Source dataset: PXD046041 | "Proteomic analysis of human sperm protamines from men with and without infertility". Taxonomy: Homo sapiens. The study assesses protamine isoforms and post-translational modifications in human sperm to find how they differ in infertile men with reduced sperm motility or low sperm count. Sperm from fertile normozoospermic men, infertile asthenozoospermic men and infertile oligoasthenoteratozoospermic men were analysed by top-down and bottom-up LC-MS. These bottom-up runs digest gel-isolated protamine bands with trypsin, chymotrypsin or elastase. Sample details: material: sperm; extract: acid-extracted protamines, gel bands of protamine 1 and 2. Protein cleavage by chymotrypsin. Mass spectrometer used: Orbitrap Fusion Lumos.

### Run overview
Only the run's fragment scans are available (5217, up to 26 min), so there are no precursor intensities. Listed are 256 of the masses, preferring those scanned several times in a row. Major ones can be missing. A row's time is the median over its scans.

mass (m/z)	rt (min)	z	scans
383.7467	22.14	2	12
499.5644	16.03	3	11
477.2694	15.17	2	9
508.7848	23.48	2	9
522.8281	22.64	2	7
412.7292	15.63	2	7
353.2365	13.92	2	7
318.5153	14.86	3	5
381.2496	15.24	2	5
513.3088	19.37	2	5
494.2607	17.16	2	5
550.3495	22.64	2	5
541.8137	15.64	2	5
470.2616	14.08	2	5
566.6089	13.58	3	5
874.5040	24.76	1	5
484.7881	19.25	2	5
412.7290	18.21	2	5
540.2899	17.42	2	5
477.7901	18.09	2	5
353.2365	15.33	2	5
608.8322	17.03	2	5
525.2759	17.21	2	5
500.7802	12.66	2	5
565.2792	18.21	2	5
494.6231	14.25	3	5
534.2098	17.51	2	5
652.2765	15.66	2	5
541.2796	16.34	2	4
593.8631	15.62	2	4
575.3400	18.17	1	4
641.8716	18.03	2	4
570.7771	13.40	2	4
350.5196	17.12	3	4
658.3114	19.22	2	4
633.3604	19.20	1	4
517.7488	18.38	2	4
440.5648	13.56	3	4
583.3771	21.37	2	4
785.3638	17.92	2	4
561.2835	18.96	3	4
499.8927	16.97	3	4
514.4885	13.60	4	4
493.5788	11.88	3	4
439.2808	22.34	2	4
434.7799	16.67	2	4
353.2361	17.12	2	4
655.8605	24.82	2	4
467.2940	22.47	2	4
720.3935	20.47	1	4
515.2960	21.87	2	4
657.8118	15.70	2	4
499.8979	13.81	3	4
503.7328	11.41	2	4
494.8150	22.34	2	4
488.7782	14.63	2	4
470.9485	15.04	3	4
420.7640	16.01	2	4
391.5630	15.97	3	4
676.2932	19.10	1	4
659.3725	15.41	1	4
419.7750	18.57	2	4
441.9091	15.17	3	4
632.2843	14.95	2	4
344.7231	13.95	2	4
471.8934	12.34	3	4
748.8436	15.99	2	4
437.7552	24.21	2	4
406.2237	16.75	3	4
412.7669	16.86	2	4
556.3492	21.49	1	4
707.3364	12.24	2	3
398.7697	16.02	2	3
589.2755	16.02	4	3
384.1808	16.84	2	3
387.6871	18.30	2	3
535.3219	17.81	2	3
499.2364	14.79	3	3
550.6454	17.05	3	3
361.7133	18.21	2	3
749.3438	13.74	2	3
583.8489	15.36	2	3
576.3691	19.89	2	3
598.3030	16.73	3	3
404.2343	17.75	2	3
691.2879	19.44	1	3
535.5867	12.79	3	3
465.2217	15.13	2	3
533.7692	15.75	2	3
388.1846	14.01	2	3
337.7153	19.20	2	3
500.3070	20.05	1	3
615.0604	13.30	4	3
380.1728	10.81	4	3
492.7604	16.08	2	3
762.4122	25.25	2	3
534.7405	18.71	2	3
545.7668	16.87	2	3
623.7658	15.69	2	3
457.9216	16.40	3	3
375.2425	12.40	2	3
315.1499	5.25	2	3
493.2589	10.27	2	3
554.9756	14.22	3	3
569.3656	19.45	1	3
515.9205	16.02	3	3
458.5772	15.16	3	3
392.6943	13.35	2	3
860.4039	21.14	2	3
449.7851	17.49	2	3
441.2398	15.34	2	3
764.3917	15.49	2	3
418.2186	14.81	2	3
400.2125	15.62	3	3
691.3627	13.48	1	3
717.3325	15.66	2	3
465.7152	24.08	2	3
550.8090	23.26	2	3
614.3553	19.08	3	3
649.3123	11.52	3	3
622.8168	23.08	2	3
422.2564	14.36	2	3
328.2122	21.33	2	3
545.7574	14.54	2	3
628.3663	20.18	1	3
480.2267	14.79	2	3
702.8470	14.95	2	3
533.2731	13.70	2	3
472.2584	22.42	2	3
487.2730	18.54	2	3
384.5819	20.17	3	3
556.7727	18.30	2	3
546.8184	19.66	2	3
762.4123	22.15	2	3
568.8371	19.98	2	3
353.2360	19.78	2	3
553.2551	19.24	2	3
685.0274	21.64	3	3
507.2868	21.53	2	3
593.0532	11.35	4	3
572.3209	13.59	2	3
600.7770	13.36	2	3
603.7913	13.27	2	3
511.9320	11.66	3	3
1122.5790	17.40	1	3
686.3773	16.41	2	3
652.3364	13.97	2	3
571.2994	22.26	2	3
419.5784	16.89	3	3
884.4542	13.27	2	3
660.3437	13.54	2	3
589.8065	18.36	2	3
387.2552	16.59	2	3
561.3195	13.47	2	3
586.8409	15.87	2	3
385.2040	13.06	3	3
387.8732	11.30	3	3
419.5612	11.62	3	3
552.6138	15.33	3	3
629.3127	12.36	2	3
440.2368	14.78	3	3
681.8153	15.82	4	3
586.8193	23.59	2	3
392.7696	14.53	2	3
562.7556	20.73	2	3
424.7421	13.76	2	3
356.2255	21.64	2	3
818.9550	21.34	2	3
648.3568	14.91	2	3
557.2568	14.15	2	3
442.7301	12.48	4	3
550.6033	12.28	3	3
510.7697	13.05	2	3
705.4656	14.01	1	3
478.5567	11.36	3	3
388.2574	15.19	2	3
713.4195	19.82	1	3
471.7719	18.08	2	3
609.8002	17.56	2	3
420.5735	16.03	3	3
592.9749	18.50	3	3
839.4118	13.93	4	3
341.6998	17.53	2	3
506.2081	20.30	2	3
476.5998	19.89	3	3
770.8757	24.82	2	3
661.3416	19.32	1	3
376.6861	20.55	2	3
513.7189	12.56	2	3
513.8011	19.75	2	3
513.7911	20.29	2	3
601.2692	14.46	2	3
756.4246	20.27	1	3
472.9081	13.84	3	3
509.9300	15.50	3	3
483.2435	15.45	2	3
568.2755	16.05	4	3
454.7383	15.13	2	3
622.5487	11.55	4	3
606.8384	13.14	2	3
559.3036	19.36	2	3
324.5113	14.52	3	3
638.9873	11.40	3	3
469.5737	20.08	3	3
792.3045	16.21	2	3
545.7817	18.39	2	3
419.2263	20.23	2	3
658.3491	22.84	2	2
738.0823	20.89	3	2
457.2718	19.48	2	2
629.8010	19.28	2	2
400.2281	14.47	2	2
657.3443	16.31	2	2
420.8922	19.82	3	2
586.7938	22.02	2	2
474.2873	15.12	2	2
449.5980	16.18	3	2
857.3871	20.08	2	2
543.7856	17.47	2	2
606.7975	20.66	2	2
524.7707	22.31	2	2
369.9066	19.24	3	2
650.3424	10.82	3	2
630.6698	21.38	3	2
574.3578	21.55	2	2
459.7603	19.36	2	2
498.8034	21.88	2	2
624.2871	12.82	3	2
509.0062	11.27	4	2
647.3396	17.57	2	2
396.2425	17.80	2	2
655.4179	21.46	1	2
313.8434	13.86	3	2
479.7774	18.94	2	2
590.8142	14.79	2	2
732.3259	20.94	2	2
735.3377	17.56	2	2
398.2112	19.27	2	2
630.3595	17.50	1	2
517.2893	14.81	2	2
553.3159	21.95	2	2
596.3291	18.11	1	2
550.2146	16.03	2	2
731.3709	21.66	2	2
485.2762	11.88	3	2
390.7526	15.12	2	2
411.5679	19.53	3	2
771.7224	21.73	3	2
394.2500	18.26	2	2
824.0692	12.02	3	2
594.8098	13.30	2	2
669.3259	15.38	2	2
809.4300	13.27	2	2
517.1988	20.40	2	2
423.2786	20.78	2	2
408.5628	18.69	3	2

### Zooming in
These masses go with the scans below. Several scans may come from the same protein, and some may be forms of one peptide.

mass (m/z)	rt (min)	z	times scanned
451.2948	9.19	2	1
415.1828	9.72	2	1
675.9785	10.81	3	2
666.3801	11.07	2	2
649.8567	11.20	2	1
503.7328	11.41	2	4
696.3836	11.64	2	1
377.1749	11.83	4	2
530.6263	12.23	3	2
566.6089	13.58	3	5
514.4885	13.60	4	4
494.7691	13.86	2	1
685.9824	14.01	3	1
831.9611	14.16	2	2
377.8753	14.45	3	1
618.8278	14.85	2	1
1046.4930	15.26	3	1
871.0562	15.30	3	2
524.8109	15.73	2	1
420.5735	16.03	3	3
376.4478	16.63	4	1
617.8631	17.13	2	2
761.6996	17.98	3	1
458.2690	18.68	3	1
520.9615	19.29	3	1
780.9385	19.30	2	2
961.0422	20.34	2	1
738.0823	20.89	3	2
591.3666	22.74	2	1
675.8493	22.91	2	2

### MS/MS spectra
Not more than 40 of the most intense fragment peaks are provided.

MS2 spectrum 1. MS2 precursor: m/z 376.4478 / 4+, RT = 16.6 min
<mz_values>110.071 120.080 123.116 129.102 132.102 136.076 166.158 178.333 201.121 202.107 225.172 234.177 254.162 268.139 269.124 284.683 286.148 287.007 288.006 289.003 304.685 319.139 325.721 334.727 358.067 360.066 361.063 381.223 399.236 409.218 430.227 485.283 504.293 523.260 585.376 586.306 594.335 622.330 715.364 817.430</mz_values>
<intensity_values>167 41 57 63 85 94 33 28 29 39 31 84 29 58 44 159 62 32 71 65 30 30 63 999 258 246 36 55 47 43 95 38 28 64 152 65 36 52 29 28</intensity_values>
Rank 1: ERIASEASRLAHY
Posterior probability: 0.90
Close rivals: -
From: Histone H2B type 1-A (H2BC1, Q96A08) (or a close relative)
Matched peaks: 319.139 is y2; 817.430 is y7; 409.218 is y7++; 286.148 is b2; 399.236 is b3; 268.139 is b2-H2O; 269.124 is b2-NH3; 381.223 is b3-H2O; 110.071 is imm(H); 136.076 is imm(Y)

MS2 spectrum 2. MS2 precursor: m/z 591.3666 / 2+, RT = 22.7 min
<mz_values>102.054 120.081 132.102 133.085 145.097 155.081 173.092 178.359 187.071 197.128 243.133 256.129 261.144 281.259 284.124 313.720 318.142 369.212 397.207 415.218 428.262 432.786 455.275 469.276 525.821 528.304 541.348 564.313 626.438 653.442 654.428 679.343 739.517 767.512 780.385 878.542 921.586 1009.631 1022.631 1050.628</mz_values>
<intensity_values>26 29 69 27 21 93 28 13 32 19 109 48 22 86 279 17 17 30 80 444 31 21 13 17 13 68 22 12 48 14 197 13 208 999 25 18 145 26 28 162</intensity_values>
Rank 1: TAVRLLLPGEL
Posterior probability: 0.99
Close rivals: -
From: Histone H2B type 1-A (H2BC1, Q96A08) (or a close relative)
Matched peaks: 132.102 is y1; 261.144 is y2; 415.218 is y4; 528.304 is y5; 1009.631 is y9; 173.092 is b2; 428.262 is b4; 541.348 is b5; 654.428 is b6; 767.512 is b7; 432.786 is b8++; 921.586 is b9; 1050.628 is b10; 525.821 is b10++; 243.133 is y2-H2O; 397.207 is y4-H2O; 155.081 is b2-H2O; 145.097 is a2; 626.438 is a6; 739.517 is a7; 1022.631 is a10; 187.071 is internal-GE; 284.124 is internal-PGE; 102.054 is imm(E)

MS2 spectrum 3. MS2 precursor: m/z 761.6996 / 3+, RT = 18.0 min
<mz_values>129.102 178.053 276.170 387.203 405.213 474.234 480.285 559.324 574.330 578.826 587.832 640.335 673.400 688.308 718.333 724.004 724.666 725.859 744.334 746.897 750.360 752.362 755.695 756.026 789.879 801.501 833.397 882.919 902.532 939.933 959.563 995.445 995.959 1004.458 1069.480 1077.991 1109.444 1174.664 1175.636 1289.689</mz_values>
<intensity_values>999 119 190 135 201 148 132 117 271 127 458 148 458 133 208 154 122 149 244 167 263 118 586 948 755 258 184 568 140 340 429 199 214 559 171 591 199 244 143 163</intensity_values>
Rank 1: no peptide assigned

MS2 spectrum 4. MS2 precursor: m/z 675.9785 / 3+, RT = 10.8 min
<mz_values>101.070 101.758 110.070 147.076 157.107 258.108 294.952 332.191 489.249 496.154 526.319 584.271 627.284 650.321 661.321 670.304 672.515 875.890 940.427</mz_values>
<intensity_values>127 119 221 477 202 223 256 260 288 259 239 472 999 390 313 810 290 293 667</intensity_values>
Rank 1: RQQLHGQEQGHHGQEEQ
Posterior probability: 0.90
Close rivals: -
From: Protamine-2 (PRM2, P04554)
Matched peaks: 147.076 is y1; 526.319 is b4; 332.191 is b5++; 489.249 is b8++; 650.321 is b11++; 940.427 is b16++; 258.108 is y2-H2O; 670.304 is parent-NH3+++; 101.070 is imm(Q); 110.070 is imm(H)

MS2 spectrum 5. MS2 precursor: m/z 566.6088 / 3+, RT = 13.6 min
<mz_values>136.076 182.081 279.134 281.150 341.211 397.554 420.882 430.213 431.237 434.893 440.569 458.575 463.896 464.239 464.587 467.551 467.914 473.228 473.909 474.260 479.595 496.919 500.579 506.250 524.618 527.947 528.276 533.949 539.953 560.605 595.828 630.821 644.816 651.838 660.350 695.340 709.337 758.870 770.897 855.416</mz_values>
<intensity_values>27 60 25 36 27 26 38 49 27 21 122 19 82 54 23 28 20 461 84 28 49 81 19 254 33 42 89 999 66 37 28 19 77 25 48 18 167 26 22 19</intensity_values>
Rank 1: RVRSLS[+79.9663]ERSHEVY
Posterior probability: 0.60
Close rivals: RVRS[+79.9663]LSERSHEVY (confidence 0.20); RVRSLSERS[+79.9663]HEVY (confidence 0.05)
Positional isomers that this scan does not fully resolve.
From: Protamine-2 (PRM2, P04554)
Matched peaks, assuming the first: 182.081 is y1; 281.150 is y2; 644.816 is b10++; 709.337 is b11++; 758.870 is b12++; 341.211 is b6-H3PO4++; 595.828 is b10-H3PO4++; 660.350 is b11-H3PO4++; 533.949 is parent-H3PO4+++; 560.605 is parent-H2O+++; 136.076 is imm(Y)

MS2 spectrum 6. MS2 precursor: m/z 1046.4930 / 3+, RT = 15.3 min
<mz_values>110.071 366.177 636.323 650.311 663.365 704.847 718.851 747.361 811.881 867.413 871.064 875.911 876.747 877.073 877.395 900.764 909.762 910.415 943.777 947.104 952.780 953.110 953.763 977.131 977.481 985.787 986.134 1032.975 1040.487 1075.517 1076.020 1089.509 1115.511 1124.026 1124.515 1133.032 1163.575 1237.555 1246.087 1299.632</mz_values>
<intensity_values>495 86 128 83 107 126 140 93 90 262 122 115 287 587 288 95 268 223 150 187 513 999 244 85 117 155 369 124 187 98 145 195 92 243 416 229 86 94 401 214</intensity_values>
Rank 1: RQQLHGQEQGHHGQEEQGLSPEHVEVY selected as M+1
Posterior probability: 0.90
Close rivals: -
From: Protamine-2 (PRM2, P04554)
Matched peaks: 1237.555 is y22++; 663.365 is b5; 977.481 is b8; 1299.632 is b11; 650.311 is b11++; 718.851 is b12++; 747.361 is b13++; 875.911 is b15++; 1032.975 is b18++; 1089.509 is b19++; 1133.032 is b20++; 1246.087 is b22++; 910.415 is y16-H2O++; 1124.026 is b20-H2O++; 1124.515 is b20-NH3++; 1040.487 is parent-NH3+++; 366.177 is internal-EHV; 110.071 is imm(H)

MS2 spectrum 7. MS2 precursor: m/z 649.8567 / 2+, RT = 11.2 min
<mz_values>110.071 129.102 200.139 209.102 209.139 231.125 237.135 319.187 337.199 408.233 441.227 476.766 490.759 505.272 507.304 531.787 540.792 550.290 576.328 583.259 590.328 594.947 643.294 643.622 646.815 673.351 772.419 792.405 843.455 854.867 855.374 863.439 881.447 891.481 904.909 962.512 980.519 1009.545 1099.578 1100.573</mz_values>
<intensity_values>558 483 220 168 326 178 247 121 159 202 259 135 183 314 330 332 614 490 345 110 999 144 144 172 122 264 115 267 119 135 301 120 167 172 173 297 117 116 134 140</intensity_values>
Rank 1: AKHAVSEGTKAVT
Posterior probability: 0.99
Close rivals: -
From: Histone H2B type 1-A (H2BC1, Q96A08) (or a close relative)
Matched peaks: 576.328 is y6; 792.405 is y8; 891.481 is y9; 962.512 is y10; 1099.578 is y11; 550.290 is y11++; 200.139 is b2; 337.199 is b3; 408.233 is b4; 507.304 is b5; 881.447 is b9; 441.227 is b9++; 1009.545 is b10; 505.272 is b10++; 540.792 is b11++; 590.328 is b12++; 319.187 is b3-H2O; 863.439 is b9-H2O; 531.787 is b11-H2O++; 209.102 is internal-HA; 110.071 is imm(H); 1100.573 is y11 iso1

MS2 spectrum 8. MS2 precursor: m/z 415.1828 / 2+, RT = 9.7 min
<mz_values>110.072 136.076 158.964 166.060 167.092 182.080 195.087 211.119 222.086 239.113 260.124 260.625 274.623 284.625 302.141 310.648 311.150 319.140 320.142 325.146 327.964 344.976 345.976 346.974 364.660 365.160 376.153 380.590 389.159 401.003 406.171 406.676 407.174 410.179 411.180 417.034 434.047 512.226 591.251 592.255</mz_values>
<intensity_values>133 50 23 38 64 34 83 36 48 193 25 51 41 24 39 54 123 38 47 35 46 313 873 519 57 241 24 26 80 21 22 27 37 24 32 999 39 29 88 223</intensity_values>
Rank 1: THGQSHY
Posterior probability: 0.80
Close rivals: -
From: Protamine-2 (PRM2, P04554), if the peptide is right
Matched peaks: 182.080 is y1; 319.140 is y2; 406.171 is y3; 591.251 is y5; 364.660 is y6++; 239.113 is b2; 211.119 is a2; 110.072 is imm(H); 136.076 is imm(Y)

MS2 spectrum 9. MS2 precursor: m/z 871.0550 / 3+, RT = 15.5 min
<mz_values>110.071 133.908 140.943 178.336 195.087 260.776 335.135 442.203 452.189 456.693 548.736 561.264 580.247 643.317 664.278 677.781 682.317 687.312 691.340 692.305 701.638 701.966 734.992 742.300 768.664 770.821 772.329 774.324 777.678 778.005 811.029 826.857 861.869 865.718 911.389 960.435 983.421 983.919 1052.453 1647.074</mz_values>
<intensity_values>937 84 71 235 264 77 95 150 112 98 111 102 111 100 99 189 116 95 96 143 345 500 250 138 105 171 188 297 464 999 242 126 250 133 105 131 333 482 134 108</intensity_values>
Rank 1: HGQEQGHHGQEEQGLSPEHVEVY
Posterior probability: 0.90
Close rivals: -
From: Protamine-2 (PRM2, P04554)
Matched peaks: 195.087 is b2; 452.189 is b4; 580.247 is b5; 774.324 is b7; 911.389 is b8; 548.736 is b10++; 677.781 is b12++; 826.857 is b15++; 983.421 is b18++; 861.869 is b16-NH3++; 691.340 is internal-PEHVEV; 110.071 is imm(H); 983.919 is b18++ iso1

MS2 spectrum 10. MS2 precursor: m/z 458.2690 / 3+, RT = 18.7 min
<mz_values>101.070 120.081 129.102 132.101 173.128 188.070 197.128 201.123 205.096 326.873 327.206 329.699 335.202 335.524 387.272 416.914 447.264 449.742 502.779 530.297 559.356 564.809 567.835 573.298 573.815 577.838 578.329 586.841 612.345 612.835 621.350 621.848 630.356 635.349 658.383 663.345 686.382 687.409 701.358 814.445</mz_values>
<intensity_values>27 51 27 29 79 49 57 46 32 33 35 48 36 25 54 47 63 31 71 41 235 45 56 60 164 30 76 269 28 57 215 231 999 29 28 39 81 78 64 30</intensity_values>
Rank 1: ISSREIQTAVRL
Posterior probability: 0.99
Close rivals: -
From: Histone H2B type 1-A (H2BC1, Q96A08)
Matched peaks: 132.101 is y1; 387.272 is y3; 559.356 is y5; 687.409 is y6; 586.841 is y10++; 630.356 is y11++; 201.123 is b2; 573.298 is b5; 686.382 is b6; 814.445 is b7; 621.350 is b11++; 335.202 is y6-H2O++; 577.838 is y10-H2O++; 578.329 is y10-NH3++; 621.848 is y11-NH3++; 612.345 is b11-H2O++; 612.835 is b11-NH3++; 173.128 is a2; 101.070 is imm(Q)

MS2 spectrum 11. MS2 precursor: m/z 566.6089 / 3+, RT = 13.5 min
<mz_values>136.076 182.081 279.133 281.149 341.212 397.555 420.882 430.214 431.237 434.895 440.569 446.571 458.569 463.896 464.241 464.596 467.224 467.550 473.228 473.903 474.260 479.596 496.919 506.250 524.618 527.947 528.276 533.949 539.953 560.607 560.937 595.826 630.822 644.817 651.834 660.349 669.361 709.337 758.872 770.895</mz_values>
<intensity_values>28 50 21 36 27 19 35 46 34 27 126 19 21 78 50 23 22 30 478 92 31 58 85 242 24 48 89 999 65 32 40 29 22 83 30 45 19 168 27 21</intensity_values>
Rank 1: RVRSLS[+79.9663]ERSHEVY
Posterior probability: 0.60
Close rivals: RVRS[+79.9663]LSERSHEVY (confidence 0.20); RVRSLSERS[+79.9663]HEVY (confidence 0.05)
Positional isomers that this scan does not fully resolve.
From: Protamine-2 (PRM2, P04554)
Matched peaks, assuming the first: 182.081 is y1; 281.149 is y2; 644.817 is b10++; 709.337 is b11++; 758.872 is b12++; 341.212 is b6-H3PO4++; 595.826 is b10-H3PO4++; 660.349 is b11-H3PO4++; 533.949 is parent-H3PO4+++; 560.607 is parent-H2O+++; 560.937 is parent-NH3+++; 136.076 is imm(Y)

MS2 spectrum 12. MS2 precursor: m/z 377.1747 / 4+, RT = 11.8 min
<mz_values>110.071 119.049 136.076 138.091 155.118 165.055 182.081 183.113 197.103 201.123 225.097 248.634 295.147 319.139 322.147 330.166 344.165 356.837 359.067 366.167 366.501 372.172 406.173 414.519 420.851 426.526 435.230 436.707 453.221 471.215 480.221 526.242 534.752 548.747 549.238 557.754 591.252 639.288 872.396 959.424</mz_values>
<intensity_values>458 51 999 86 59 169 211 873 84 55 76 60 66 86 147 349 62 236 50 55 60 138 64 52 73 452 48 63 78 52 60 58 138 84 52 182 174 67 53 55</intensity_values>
Rank 1: EVYERTHGQSHY
Posterior probability: 0.99
Close rivals: -
From: Protamine-2 (PRM2, P04554)
Matched peaks: 182.081 is y1; 319.139 is y2; 406.173 is y3; 591.252 is y5; 557.754 is y9++; 372.172 is y9+++; 639.288 is y10++; 426.526 is y10+++; 548.747 is y9-H2O++; 549.238 is y9-NH3++; 201.123 is a2; 197.103 is internal-SH-CO; 225.097 is internal-SH; 110.071 is imm(H); 136.076 is imm(Y)

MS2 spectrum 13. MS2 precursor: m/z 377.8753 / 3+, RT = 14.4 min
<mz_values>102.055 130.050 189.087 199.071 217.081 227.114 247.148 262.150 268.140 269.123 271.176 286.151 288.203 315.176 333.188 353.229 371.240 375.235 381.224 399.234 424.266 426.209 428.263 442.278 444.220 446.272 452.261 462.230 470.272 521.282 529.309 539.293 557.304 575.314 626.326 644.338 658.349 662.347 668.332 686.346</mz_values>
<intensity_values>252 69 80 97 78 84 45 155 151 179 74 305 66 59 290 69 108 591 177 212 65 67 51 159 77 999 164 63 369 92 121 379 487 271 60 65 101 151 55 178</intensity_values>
Against scan 1, this peptide measures about 371.16 Da lighter. Recurring here: that scan's b2 and b3. Shifted by that mass: that scan's y7 to 446.272 (y4 here).
Rank 1: ERIASEASRL
Posterior probability: 0.99
Close rivals: -
From: Histone H2B type 1-A (H2BC1, Q96A08) (or a close relative)
Matched peaks: 288.203 is y2; 375.235 is y3; 446.272 is y4; 575.314 is y5; 662.347 is y6; 286.151 is b2; 399.234 is b3; 470.272 is b4; 557.304 is b5; 686.346 is b6; 271.176 is y2-NH3; 428.263 is y4-H2O; 644.338 is y6-H2O; 268.140 is b2-H2O; 269.123 is b2-NH3; 381.224 is b3-H2O; 452.261 is b4-H2O; 539.293 is b5-H2O; 668.332 is b6-H2O; 102.055 is a1; 371.240 is a3; 442.278 is a4; 529.309 is a5; 658.349 is a6; 189.087 is internal-SE-CO; 199.071 is internal-SE-H2O; 217.081 is internal-SE; 315.176 is internal-ASR; 444.220 is internal-EASR

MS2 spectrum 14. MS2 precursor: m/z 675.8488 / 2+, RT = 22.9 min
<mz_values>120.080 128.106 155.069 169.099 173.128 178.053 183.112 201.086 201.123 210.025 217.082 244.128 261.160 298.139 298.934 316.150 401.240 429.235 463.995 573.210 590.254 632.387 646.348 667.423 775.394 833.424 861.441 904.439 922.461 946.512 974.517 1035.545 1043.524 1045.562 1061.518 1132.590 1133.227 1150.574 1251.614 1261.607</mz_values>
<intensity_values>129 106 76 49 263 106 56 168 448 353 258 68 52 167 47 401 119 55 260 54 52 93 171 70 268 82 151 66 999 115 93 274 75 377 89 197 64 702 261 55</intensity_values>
Rank 1: VTDIFERIASEA
Posterior probability: 0.99
Close rivals: -
From: Histone H2B type 1-A (H2BC1, Q96A08)
Matched peaks: 646.348 is y6; 775.394 is y7; 922.461 is y8; 1035.545 is y9; 1150.574 is y10; 1251.614 is y11; 201.123 is b2; 316.150 is b3; 429.235 is b4; 861.441 is b7; 974.517 is b8; 1045.562 is b9; 1132.590 is b10; 201.086 is y2-H2O; 904.439 is y8-H2O; 183.112 is b2-H2O; 298.139 is b3-H2O; 173.128 is a2; 401.240 is a4; 217.082 is internal-TD; 261.160 is internal-IF; 120.080 is imm(F)

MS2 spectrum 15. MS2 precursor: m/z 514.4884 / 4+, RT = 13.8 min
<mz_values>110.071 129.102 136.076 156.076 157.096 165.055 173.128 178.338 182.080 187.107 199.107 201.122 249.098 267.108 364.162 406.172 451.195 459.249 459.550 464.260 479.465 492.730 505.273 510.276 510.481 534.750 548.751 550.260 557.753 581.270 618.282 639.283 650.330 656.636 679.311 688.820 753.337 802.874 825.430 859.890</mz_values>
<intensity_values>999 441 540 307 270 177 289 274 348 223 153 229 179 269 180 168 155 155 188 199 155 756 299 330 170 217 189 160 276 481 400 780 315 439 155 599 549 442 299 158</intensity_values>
Compared with scan 12, this peptide measures about 549.25 Da heavier. Shared peaks include that scan's y1, y3, y9++ and y10++.
Rank 1: SPEHVEVYERTHGQSHY
Posterior probability: 0.99
Close rivals: -
From: Protamine-2 (PRM2, P04554)
Matched peaks: 182.080 is y1; 406.172 is y3; 557.753 is y9++; 639.283 is y10++; 688.820 is y11++; 459.550 is y11+++; 753.337 is y12++; 802.874 is y13++; 581.270 is y14+++; 656.636 is y16+++; 492.730 is y16++++; 451.195 is b4; 550.260 is b5; 679.311 is b6; 548.751 is y9-H2O++; 859.890 is b15-H2O++; 157.096 is a2; 249.098 is internal-EH-H2O; 267.108 is internal-EH; 364.162 is internal-PEH; 110.071 is imm(H); 136.076 is imm(Y)

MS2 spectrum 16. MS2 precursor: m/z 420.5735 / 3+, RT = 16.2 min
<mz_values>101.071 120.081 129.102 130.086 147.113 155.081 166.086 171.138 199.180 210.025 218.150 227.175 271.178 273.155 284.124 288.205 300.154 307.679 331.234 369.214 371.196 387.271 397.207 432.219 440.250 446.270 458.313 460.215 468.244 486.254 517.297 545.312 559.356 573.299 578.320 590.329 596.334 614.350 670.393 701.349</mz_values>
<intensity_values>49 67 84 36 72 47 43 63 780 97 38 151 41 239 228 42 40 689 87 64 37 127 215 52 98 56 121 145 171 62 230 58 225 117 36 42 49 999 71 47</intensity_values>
Relative to scan 10, this peptide measures about 113.09 Da lighter. The peaks in common include that scan's y3 and y5. Shifted by that mass: scan 10's b5 to 460.215 (b4 here), b6 to 573.299 (b5 here), b7 to 701.349 (b6 here).
Rank 1: SSREIQTAVRL
Posterior probability: 0.99
Close rivals: -
From: Histone H2B type 1-A (H2BC1, Q96A08)
Matched peaks: 288.205 is y2; 387.271 is y3; 458.313 is y4; 559.356 is y5; 460.215 is b4; 573.299 is b5; 701.349 is b6; 271.178 is y2-NH3; 670.393 is y6-NH3; 578.320 is y10-NH3++; 432.219 is a4; 101.071 is imm(Q)

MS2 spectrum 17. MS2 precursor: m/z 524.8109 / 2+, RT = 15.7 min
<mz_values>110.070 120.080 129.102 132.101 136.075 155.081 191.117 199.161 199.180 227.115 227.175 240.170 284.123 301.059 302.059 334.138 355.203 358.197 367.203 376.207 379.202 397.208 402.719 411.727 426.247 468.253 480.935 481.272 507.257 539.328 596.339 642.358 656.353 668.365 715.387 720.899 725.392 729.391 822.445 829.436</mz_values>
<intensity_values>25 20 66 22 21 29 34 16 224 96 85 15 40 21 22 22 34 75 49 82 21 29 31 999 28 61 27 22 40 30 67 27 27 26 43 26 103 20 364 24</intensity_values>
Rank 1: LLPGELAKHA
Posterior probability: 0.99
Close rivals: -
From: Histone H2B type 1-A (H2BC1, Q96A08) (or a close relative)
Matched peaks: 227.115 is y2; 355.203 is y3; 426.247 is y4; 539.328 is y5; 668.365 is y6; 725.392 is y7; 822.445 is y8; 411.727 is y8++; 227.175 is b2; 402.719 is y8-H2O++; 199.180 is a2; 155.081 is internal-PG; 284.123 is internal-PGE; 397.208 is internal-LPGE; 596.339 is internal-PGELAK; 110.070 is imm(H)

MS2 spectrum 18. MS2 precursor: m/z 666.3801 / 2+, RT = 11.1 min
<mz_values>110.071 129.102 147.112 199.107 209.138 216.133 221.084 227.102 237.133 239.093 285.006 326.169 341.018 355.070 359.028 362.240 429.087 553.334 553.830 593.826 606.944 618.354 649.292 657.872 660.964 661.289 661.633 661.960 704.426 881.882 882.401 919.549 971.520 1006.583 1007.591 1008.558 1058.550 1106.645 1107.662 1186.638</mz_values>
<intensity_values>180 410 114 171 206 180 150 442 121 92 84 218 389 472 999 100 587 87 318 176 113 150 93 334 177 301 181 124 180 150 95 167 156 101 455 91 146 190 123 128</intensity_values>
Rank 1: PEVSSKGATISKK
Posterior probability: 0.99
Close rivals: -
From: Histone H2B type 1-A (H2BC1, Q96A08)
Matched peaks: 147.112 is y1; 362.240 is y3; 704.426 is y7; 919.549 is y9; 1006.583 is y10; 553.334 is y11++; 227.102 is b2; 326.169 is b3; 129.102 is y1-H2O; 199.107 is a2; 657.872 is parent-NH3++

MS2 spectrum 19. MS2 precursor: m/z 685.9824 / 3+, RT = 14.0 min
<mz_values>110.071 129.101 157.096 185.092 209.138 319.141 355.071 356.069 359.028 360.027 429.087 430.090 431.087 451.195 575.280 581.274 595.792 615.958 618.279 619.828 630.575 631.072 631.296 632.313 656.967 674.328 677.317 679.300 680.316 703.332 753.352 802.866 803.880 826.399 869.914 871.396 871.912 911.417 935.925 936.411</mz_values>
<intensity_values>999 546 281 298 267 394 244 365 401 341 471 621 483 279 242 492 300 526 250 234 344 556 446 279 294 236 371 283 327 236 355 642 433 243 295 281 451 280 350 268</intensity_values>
Rank 1: SPEHVEVYERTHGQSHY selected as M+1
Posterior probability: 0.90
Close rivals: -
From: Protamine-2 (PRM2, P04554)
Matched peaks: 319.141 is y2; 753.352 is y12++; 802.866 is y13++; 871.396 is y14++; 581.274 is y14+++; 935.925 is y15++; 185.092 is b2; 451.195 is b4; 679.300 is b6; 680.316 is y11-NH3++; 157.096 is a2; 110.071 is imm(H)

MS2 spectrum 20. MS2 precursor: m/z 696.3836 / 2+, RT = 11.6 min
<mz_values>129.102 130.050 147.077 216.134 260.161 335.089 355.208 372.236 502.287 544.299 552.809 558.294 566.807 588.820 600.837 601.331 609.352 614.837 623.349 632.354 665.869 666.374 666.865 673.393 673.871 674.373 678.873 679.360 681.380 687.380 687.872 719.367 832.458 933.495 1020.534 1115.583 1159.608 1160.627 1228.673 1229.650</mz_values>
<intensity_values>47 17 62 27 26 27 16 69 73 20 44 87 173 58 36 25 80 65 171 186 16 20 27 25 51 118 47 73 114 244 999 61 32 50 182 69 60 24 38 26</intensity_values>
Rank 1: SKRSTISSREIQ
Posterior probability: 0.99
Close rivals: -
From: Histone H2B type 1-A (H2BC1, Q96A08)
Matched peaks: 147.077 is y1; 260.161 is y2; 719.367 is y6; 832.458 is y7; 933.495 is y8; 1020.534 is y9; 588.820 is y10++; 216.134 is b2; 372.236 is b3; 673.393 is b6; 502.287 is b9++; 566.807 is b10++; 623.349 is b11++; 130.050 is y1-NH3; 1159.608 is y10-NH3; 355.208 is b3-NH3; 1115.583 is b10-NH3; 558.294 is b10-NH3++; 1228.673 is b11-NH3; 614.837 is b11-NH3++; 687.380 is parent-H2O++; 687.872 is parent-NH3++

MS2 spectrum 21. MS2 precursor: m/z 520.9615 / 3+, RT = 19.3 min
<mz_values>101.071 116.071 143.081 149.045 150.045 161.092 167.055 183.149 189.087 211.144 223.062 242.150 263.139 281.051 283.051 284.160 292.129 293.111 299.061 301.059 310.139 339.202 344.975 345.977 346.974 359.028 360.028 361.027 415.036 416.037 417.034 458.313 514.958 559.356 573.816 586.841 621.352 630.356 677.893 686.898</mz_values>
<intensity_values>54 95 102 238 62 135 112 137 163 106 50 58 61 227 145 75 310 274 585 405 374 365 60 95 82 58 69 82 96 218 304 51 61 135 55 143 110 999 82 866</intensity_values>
Compared with scan 10, the neutral mass is about 188.08 Da heavier. Recurring here: that scan's y5, y10++ and y11++.
Rank 1: STISSREIQTAVRL
Posterior probability: 0.50
Close rivals: STITSREVQTAVRL (confidence 0.40)
More than one sequence is compatible with the scan.
From: Histone H2B type 1-A (H2BC1, Q96A08), if the peptide is right
Matched peaks, assuming the first: 458.313 is y4; 559.356 is y5; 586.841 is y10++; 630.356 is y11++; 686.898 is y12++; 189.087 is b2; 621.352 is y11-H2O++; 677.893 is y12-H2O++; 284.160 is b3-H2O; 161.092 is a2; 514.958 is parent-H2O+++; 101.071 is imm(Q)

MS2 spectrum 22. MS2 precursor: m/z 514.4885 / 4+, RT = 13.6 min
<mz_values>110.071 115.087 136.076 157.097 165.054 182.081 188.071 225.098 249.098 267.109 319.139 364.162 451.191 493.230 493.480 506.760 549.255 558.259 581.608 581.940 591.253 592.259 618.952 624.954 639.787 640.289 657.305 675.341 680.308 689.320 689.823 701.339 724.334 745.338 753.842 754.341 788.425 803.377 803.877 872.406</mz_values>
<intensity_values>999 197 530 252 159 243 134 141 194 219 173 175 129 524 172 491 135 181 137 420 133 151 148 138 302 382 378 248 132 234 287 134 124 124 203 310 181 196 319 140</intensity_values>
Compared with scan 12, the neutral mass is about 549.26 Da heavier. Shared peaks include that scan's y1, y2 and y5.
Rank 1: SPEHVEVYERTHGQSHY
Posterior probability: 0.90
Close rivals: -
From: Protamine-2 (PRM2, P04554)
Matched peaks: 182.081 is y1; 319.139 is y2; 591.253 is y5; 493.230 is y8++; 451.191 is b4; 680.308 is y11-NH3++; 724.334 is b12-NH3++; 157.097 is a2; 364.162 is internal-PEH; 110.071 is imm(H); 136.076 is imm(Y)

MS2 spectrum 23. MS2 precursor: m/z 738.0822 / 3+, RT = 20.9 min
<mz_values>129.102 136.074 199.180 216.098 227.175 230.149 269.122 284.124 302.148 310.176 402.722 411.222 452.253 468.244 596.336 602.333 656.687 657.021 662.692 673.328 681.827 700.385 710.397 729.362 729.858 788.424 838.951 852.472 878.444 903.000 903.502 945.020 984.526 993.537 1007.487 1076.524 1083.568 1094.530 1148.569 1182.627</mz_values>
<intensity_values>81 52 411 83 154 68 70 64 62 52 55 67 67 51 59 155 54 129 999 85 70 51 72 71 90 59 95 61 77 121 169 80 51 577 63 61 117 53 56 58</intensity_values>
Rank 1: LLPGELAKHAVSEGTKAVTKY
Posterior probability: 0.90
Close rivals: -
From: Histone H2B type 1-A (H2BC1, Q96A08) (or a close relative)
Matched peaks: 310.176 is y2; 411.222 is y3; 1083.568 is y10; 1182.627 is y11; 945.020 is y18++; 993.537 is y19++; 662.692 is y19+++; 700.385 is y20+++; 227.175 is b2; 984.526 is y19-H2O++; 199.180 is a2; 284.124 is internal-PGE; 468.244 is internal-PGELA; 596.336 is internal-PGELAK; 136.074 is imm(Y)

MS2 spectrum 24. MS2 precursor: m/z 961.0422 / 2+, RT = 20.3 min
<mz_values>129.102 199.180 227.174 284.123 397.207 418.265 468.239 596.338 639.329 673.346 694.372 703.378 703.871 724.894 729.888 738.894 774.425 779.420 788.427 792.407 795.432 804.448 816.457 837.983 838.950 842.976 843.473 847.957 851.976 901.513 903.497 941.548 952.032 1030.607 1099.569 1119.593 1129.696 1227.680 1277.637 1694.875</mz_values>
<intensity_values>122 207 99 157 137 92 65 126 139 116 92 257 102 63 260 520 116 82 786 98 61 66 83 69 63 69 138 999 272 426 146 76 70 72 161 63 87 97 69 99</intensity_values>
Relative to scan 23, this peptide measures about 291.15 Da lighter. Shared peaks include that scan's b2. Shifted by that mass, divided by the ion's charge: that scan's y10 to 792.407 (y8 here), y19++ to 847.957 (y17++ here).
Rank 1: LLPGELAKHAVSEGTKAVT
Posterior probability: 0.99
Close rivals: -
From: Histone H2B type 1-A (H2BC1, Q96A08) (or a close relative)
Matched peaks: 418.265 is y4; 792.407 is y8; 1099.569 is y11; 1227.680 is y12; 847.957 is y17++; 227.174 is b2; 1030.607 is b10; 816.457 is b16++; 851.976 is b17++; 901.513 is b18++; 838.950 is y17-H2O++; 941.548 is b9-H2O; 842.976 is b17-H2O++; 843.473 is b17-NH3++; 199.180 is a2; 952.032 is parent-H2O++; 284.123 is internal-PGE; 397.207 is internal-LPGE; 596.338 is internal-PGELAK

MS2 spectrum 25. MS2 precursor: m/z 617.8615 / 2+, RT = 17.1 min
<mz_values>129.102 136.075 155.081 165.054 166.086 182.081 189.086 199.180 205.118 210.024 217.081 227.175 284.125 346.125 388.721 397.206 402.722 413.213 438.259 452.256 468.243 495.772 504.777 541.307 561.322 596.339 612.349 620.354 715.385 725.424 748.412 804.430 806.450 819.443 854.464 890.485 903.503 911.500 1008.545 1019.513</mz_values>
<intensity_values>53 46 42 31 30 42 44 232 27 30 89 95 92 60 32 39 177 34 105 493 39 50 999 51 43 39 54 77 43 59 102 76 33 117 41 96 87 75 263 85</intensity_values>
Against scan 17, the neutral mass is about 186.10 Da heavier. Recurring here: scan 17's b2. Moved by the same mass: that scan's y2 to 413.213 (y4 here), y3 to 541.307 (y5 here), y4 to 612.349 (y6 here), y5 to 725.424 (y7 here), y6 to 854.464 (y8 here).
Rank 1: LLPGELAKHAVS
Posterior probability: 0.99
Close rivals: -
From: Histone H2B type 1-A (H2BC1, Q96A08) (or a close relative)
Matched peaks: 205.118 is y2; 413.213 is y4; 541.307 is y5; 612.349 is y6; 725.424 is y7; 854.464 is y8; 911.500 is y9; 1008.545 is y10; 504.777 is y10++; 561.322 is y11++; 227.175 is b2; 495.772 is y10-H2O++; 199.180 is a2; 155.081 is internal-PG; 284.125 is internal-PGE; 397.206 is internal-LPGE; 468.243 is internal-PGELA; 596.339 is internal-PGELAK

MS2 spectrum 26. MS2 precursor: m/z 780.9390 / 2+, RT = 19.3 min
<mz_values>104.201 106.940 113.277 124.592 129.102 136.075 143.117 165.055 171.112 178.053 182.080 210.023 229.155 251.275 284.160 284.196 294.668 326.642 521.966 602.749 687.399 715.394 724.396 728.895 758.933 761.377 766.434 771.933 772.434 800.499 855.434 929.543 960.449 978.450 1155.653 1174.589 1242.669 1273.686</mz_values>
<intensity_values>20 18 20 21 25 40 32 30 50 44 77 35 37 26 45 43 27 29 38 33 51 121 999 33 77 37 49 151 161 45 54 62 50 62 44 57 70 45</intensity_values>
Rank 1: STISSREIQTAVRL
Posterior probability: 0.90
Close rivals: -
From: Histone H2B type 1-A (H2BC1, Q96A08)
Matched peaks: 800.499 is y7; 929.543 is y8; 761.377 is b7; 1174.589 is b11; 1273.686 is b12; 715.394 is b13++; 1155.653 is y10-NH3; 1242.669 is y11-NH3; 284.160 is b3-H2O; 771.933 is parent-H2O++; 772.434 is parent-NH3++

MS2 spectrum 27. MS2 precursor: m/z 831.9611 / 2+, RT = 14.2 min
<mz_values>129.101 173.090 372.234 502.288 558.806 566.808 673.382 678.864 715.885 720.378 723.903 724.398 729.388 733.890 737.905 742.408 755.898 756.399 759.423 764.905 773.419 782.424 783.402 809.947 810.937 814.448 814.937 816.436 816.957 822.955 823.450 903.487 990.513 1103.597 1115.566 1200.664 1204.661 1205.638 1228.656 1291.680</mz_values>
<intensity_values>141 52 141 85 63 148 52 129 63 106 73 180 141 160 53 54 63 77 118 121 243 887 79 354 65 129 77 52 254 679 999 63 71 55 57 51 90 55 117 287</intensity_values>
Relative to scan 20, this peptide measures about 271.15 Da heavier. The peaks in common include scan 20's b3, b9++ and b10++. Shifted by that mass, divided by the ion's charge: that scan's y6 to 990.513 (y9 here), y7 to 1103.597 (y10 here), y8 to 1204.661 (y11 here), y9 to 1291.680 (y12 here), y10++ to 724.398 (y13++ here).
Rank 1: SKRSTISSREIQTAV
Posterior probability: 0.99
Close rivals: -
From: Histone H2B type 1-A (H2BC1, Q96A08)
Matched peaks: 903.487 is y8; 990.513 is y9; 1103.597 is y10; 1204.661 is y11; 1291.680 is y12; 724.398 is y13++; 372.234 is b3; 502.288 is b9++; 566.808 is b10++; 737.905 is b13++; 773.419 is b14++; 715.885 is y13-NH3++; 742.408 is b7-H2O; 1115.566 is b10-NH3; 1228.656 is b11-NH3; 678.864 is b12-NH3++; 729.388 is b13-NH3++; 764.905 is b14-NH3++; 822.955 is parent-H2O++; 823.450 is parent-NH3++; 173.090 is internal-TA

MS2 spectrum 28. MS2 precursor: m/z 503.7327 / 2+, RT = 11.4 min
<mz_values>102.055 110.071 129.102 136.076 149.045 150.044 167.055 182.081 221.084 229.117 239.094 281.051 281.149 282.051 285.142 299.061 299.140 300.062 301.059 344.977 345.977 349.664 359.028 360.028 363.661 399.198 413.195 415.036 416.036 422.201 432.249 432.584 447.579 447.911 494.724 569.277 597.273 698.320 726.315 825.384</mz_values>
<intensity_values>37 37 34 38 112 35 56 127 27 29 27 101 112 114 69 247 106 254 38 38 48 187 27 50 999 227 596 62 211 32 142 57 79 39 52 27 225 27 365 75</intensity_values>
Rank 1: SERSHEVY
Posterior probability: 0.75
Close rivals: -
From: Protamine-2 (PRM2, P04554), if the peptide is right
Matched peaks: 182.081 is y1; 281.149 is y2; 597.273 is b5; 299.140 is b5++; 726.315 is b6; 363.661 is b6++; 825.384 is b7; 413.195 is b7++; 569.277 is a5; 698.320 is a6; 494.724 is parent-H2O++; 229.117 is internal-EV; 102.055 is imm(E); 110.071 is imm(H); 136.076 is imm(Y)

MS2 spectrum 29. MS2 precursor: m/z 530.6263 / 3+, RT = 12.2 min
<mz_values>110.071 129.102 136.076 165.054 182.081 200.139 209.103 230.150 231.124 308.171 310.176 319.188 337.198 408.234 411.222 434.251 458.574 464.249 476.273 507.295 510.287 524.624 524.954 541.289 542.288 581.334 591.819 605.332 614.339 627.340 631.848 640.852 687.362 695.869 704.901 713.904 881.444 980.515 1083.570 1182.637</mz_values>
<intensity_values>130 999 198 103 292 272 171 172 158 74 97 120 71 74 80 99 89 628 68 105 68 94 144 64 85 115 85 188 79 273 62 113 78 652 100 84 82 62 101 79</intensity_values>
Compared with scan 7, this peptide measures about 291.16 Da heavier. Shared peaks include that scan's b2, b3, b4 and b9. Moved by the same mass, divided by the ion's charge: scan 7's y8 to 1083.570 (y10 here), y9 to 1182.637 (y11 here), y11++ to 695.869 (y13++ here).
Rank 1: AKHAVSEGTKAVTKY
Posterior probability: 0.99
Close rivals: -
From: Histone H2B type 1-A (H2BC1, Q96A08) (or a close relative)
Matched peaks: 182.081 is y1; 310.176 is y2; 411.222 is y3; 510.287 is y4; 581.334 is y5; 434.251 is y8++; 1083.570 is y10; 542.288 is y10++; 1182.637 is y11; 591.819 is y11++; 627.340 is y12++; 695.869 is y13++; 464.249 is y13+++; 200.139 is b2; 337.198 is b3; 408.234 is b4; 881.444 is b9; 640.852 is b13++; 704.901 is b14++; 687.362 is y13-NH3++; 319.188 is b3-H2O; 631.848 is b13-H2O++; 524.624 is parent-H2O+++; 524.954 is parent-NH3+++; 209.103 is internal-HA; 230.150 is internal-TK; 308.171 is internal-HAV; 110.071 is imm(H); 136.076 is imm(Y)

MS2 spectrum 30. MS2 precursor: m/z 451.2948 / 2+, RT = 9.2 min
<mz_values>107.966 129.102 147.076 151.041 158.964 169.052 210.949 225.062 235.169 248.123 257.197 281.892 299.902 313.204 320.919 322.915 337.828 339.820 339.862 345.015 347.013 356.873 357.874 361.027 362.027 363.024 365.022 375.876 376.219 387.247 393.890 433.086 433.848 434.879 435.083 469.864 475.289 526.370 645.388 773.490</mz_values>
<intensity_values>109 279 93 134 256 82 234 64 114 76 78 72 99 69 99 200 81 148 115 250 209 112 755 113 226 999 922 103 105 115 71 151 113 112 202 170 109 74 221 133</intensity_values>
Rank 1: KKAVVKTQ
Posterior probability: 0.90
Close rivals: -
From: Histone H2B type 1-A (H2BC1, Q96A08)
Matched peaks: 147.076 is y1; 248.123 is y2; 376.219 is y3; 475.289 is y4; 645.388 is y6; 773.490 is y7; 387.247 is y7++; 257.197 is b2; 526.370 is b5

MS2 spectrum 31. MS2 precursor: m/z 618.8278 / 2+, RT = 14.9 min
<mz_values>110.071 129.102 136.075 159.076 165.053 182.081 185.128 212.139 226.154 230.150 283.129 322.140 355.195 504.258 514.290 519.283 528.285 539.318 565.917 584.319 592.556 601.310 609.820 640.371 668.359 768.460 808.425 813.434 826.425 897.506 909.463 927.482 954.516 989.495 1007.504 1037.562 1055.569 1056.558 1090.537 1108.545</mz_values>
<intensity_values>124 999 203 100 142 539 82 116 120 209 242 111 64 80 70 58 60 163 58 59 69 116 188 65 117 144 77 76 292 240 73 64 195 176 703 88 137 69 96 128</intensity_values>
Rank 1: KTPKEAIEGTY
Posterior probability: 0.99
Close rivals: -
From: Small ribosomal subunit protein uS17 (RPS11, P62280)
Matched peaks: 182.081 is y1; 283.129 is y2; 1007.504 is y9; 504.258 is y9++; 1108.545 is y10; 230.150 is b2; 768.460 is b7; 897.506 is b8; 954.516 is b9; 1055.569 is b10; 528.285 is b10++; 322.140 is y3-H2O; 989.495 is y9-H2O; 1090.537 is y10-H2O; 212.139 is b2-H2O; 1037.562 is b10-H2O; 519.283 is b10-H2O++; 609.820 is parent-H2O++; 159.076 is internal-GT; 185.128 is internal-AI; 226.154 is internal-PK; 355.195 is internal-PKE; 539.318 is internal-PKEAI; 668.359 is internal-PKEAIE; 136.075 is imm(Y)

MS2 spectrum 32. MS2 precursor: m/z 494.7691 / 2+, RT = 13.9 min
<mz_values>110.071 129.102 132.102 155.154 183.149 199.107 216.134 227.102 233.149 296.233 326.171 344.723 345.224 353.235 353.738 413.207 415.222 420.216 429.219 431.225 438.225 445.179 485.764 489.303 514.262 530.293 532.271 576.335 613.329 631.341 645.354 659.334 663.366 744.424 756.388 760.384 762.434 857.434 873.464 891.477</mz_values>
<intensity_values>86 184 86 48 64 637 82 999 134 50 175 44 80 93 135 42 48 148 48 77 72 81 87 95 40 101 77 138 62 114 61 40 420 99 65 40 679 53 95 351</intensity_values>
Against scan 18, the neutral mass is about 343.22 Da lighter. The peaks in common include that scan's b2 and b3. Shifted by that mass: scan 18's y9 to 576.335 (y6 here), y10 to 663.366 (y7 here).
Rank 1: PEVSSKGATI
Posterior probability: 0.99
Close rivals: -
From: Histone H2B type 1-A (H2BC1, Q96A08)
Matched peaks: 132.102 is y1; 233.149 is y2; 489.303 is y5; 576.335 is y6; 663.366 is y7; 762.434 is y8; 891.477 is y9; 227.102 is b2; 326.171 is b3; 413.207 is b4; 756.388 is b8; 857.434 is b9; 429.219 is b9++; 645.354 is y7-H2O; 744.424 is y8-H2O; 873.464 is y9-H2O; 420.216 is b9-H2O++; 199.107 is a2; 485.764 is parent-H2O++; 216.134 is internal-SK

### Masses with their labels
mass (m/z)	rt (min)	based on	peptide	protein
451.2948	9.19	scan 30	KKAVVKTQ	H2BC1
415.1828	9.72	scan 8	THGQSHY (uncertain)	PRM2, if the peptide is right
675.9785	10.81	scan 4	RQQLHGQEQGHHGQEEQ	PRM2
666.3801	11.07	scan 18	PEVSSKGATISKK	H2BC1
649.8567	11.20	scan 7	AKHAVSEGTKAVT	H2BC1 (or a close relative)
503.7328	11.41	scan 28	SERSHEVY (uncertain)	PRM2, if the peptide is right
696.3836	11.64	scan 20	SKRSTISSREIQ	H2BC1
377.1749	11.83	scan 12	EVYERTHGQSHY	PRM2
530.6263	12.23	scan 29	AKHAVSEGTKAVTKY	H2BC1 (or a close relative)
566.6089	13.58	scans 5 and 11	RVRSLS[+79.9663]ERSHEVY (site uncertain)	PRM2
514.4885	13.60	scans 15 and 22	SPEHVEVYERTHGQSHY	PRM2
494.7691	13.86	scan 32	PEVSSKGATI	H2BC1
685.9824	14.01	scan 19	SPEHVEVYERTHGQSHY selected as M+1	PRM2
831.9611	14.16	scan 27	SKRSTISSREIQTAV	H2BC1
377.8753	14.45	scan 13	ERIASEASRL	H2BC1 (or a close relative)
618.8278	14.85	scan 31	KTPKEAIEGTY	RPS11
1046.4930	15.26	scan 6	RQQLHGQEQGHHGQEEQGLSPEHVEVY selected as M+1	PRM2
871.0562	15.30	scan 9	HGQEQGHHGQEEQGLSPEHVEVY	PRM2
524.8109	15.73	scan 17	LLPGELAKHA	H2BC1 (or a close relative)
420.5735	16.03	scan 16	SSREIQTAVRL	H2BC1
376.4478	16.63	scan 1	ERIASEASRLAHY	H2BC1 (or a close relative)
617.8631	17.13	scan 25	LLPGELAKHAVS	H2BC1 (or a close relative)
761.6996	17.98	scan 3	unassigned	-
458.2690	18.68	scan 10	ISSREIQTAVRL	H2BC1
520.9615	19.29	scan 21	STISSREIQTAVRL (uncertain)	H2BC1, if the peptide is right
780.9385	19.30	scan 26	STISSREIQTAVRL	H2BC1
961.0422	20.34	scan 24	LLPGELAKHAVSEGTKAVT	H2BC1 (or a close relative)
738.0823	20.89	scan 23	LLPGELAKHAVSEGTKAVTKY	H2BC1 (or a close relative)
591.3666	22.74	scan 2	TAVRLLLPGEL	H2BC1 (or a close relative)
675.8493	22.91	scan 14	VTDIFERIASEA	H2BC1

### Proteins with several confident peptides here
- Scans 1, 2, 7, 10, 13, 14, 16, 17, 18, 20, 23, 24, 25, 26, 27, 29, 30 and 32: 18 peptides of Histone H2B type 1-A (H2BC1, Q96A08). These scans cover residues 2-14, 17-24 and 68-123 of its 127 residues. 9 of the peptides could also come from a close relative. Scan 21 may belong here too.
- Scans 4, 5, 6, 9, 11, 12, 15, 19 and 22: 6 peptides of Protamine-2 (PRM2, P04554). These scans cover residues 5-53 of its 102 residues. Scans 8 and 28 may belong here too.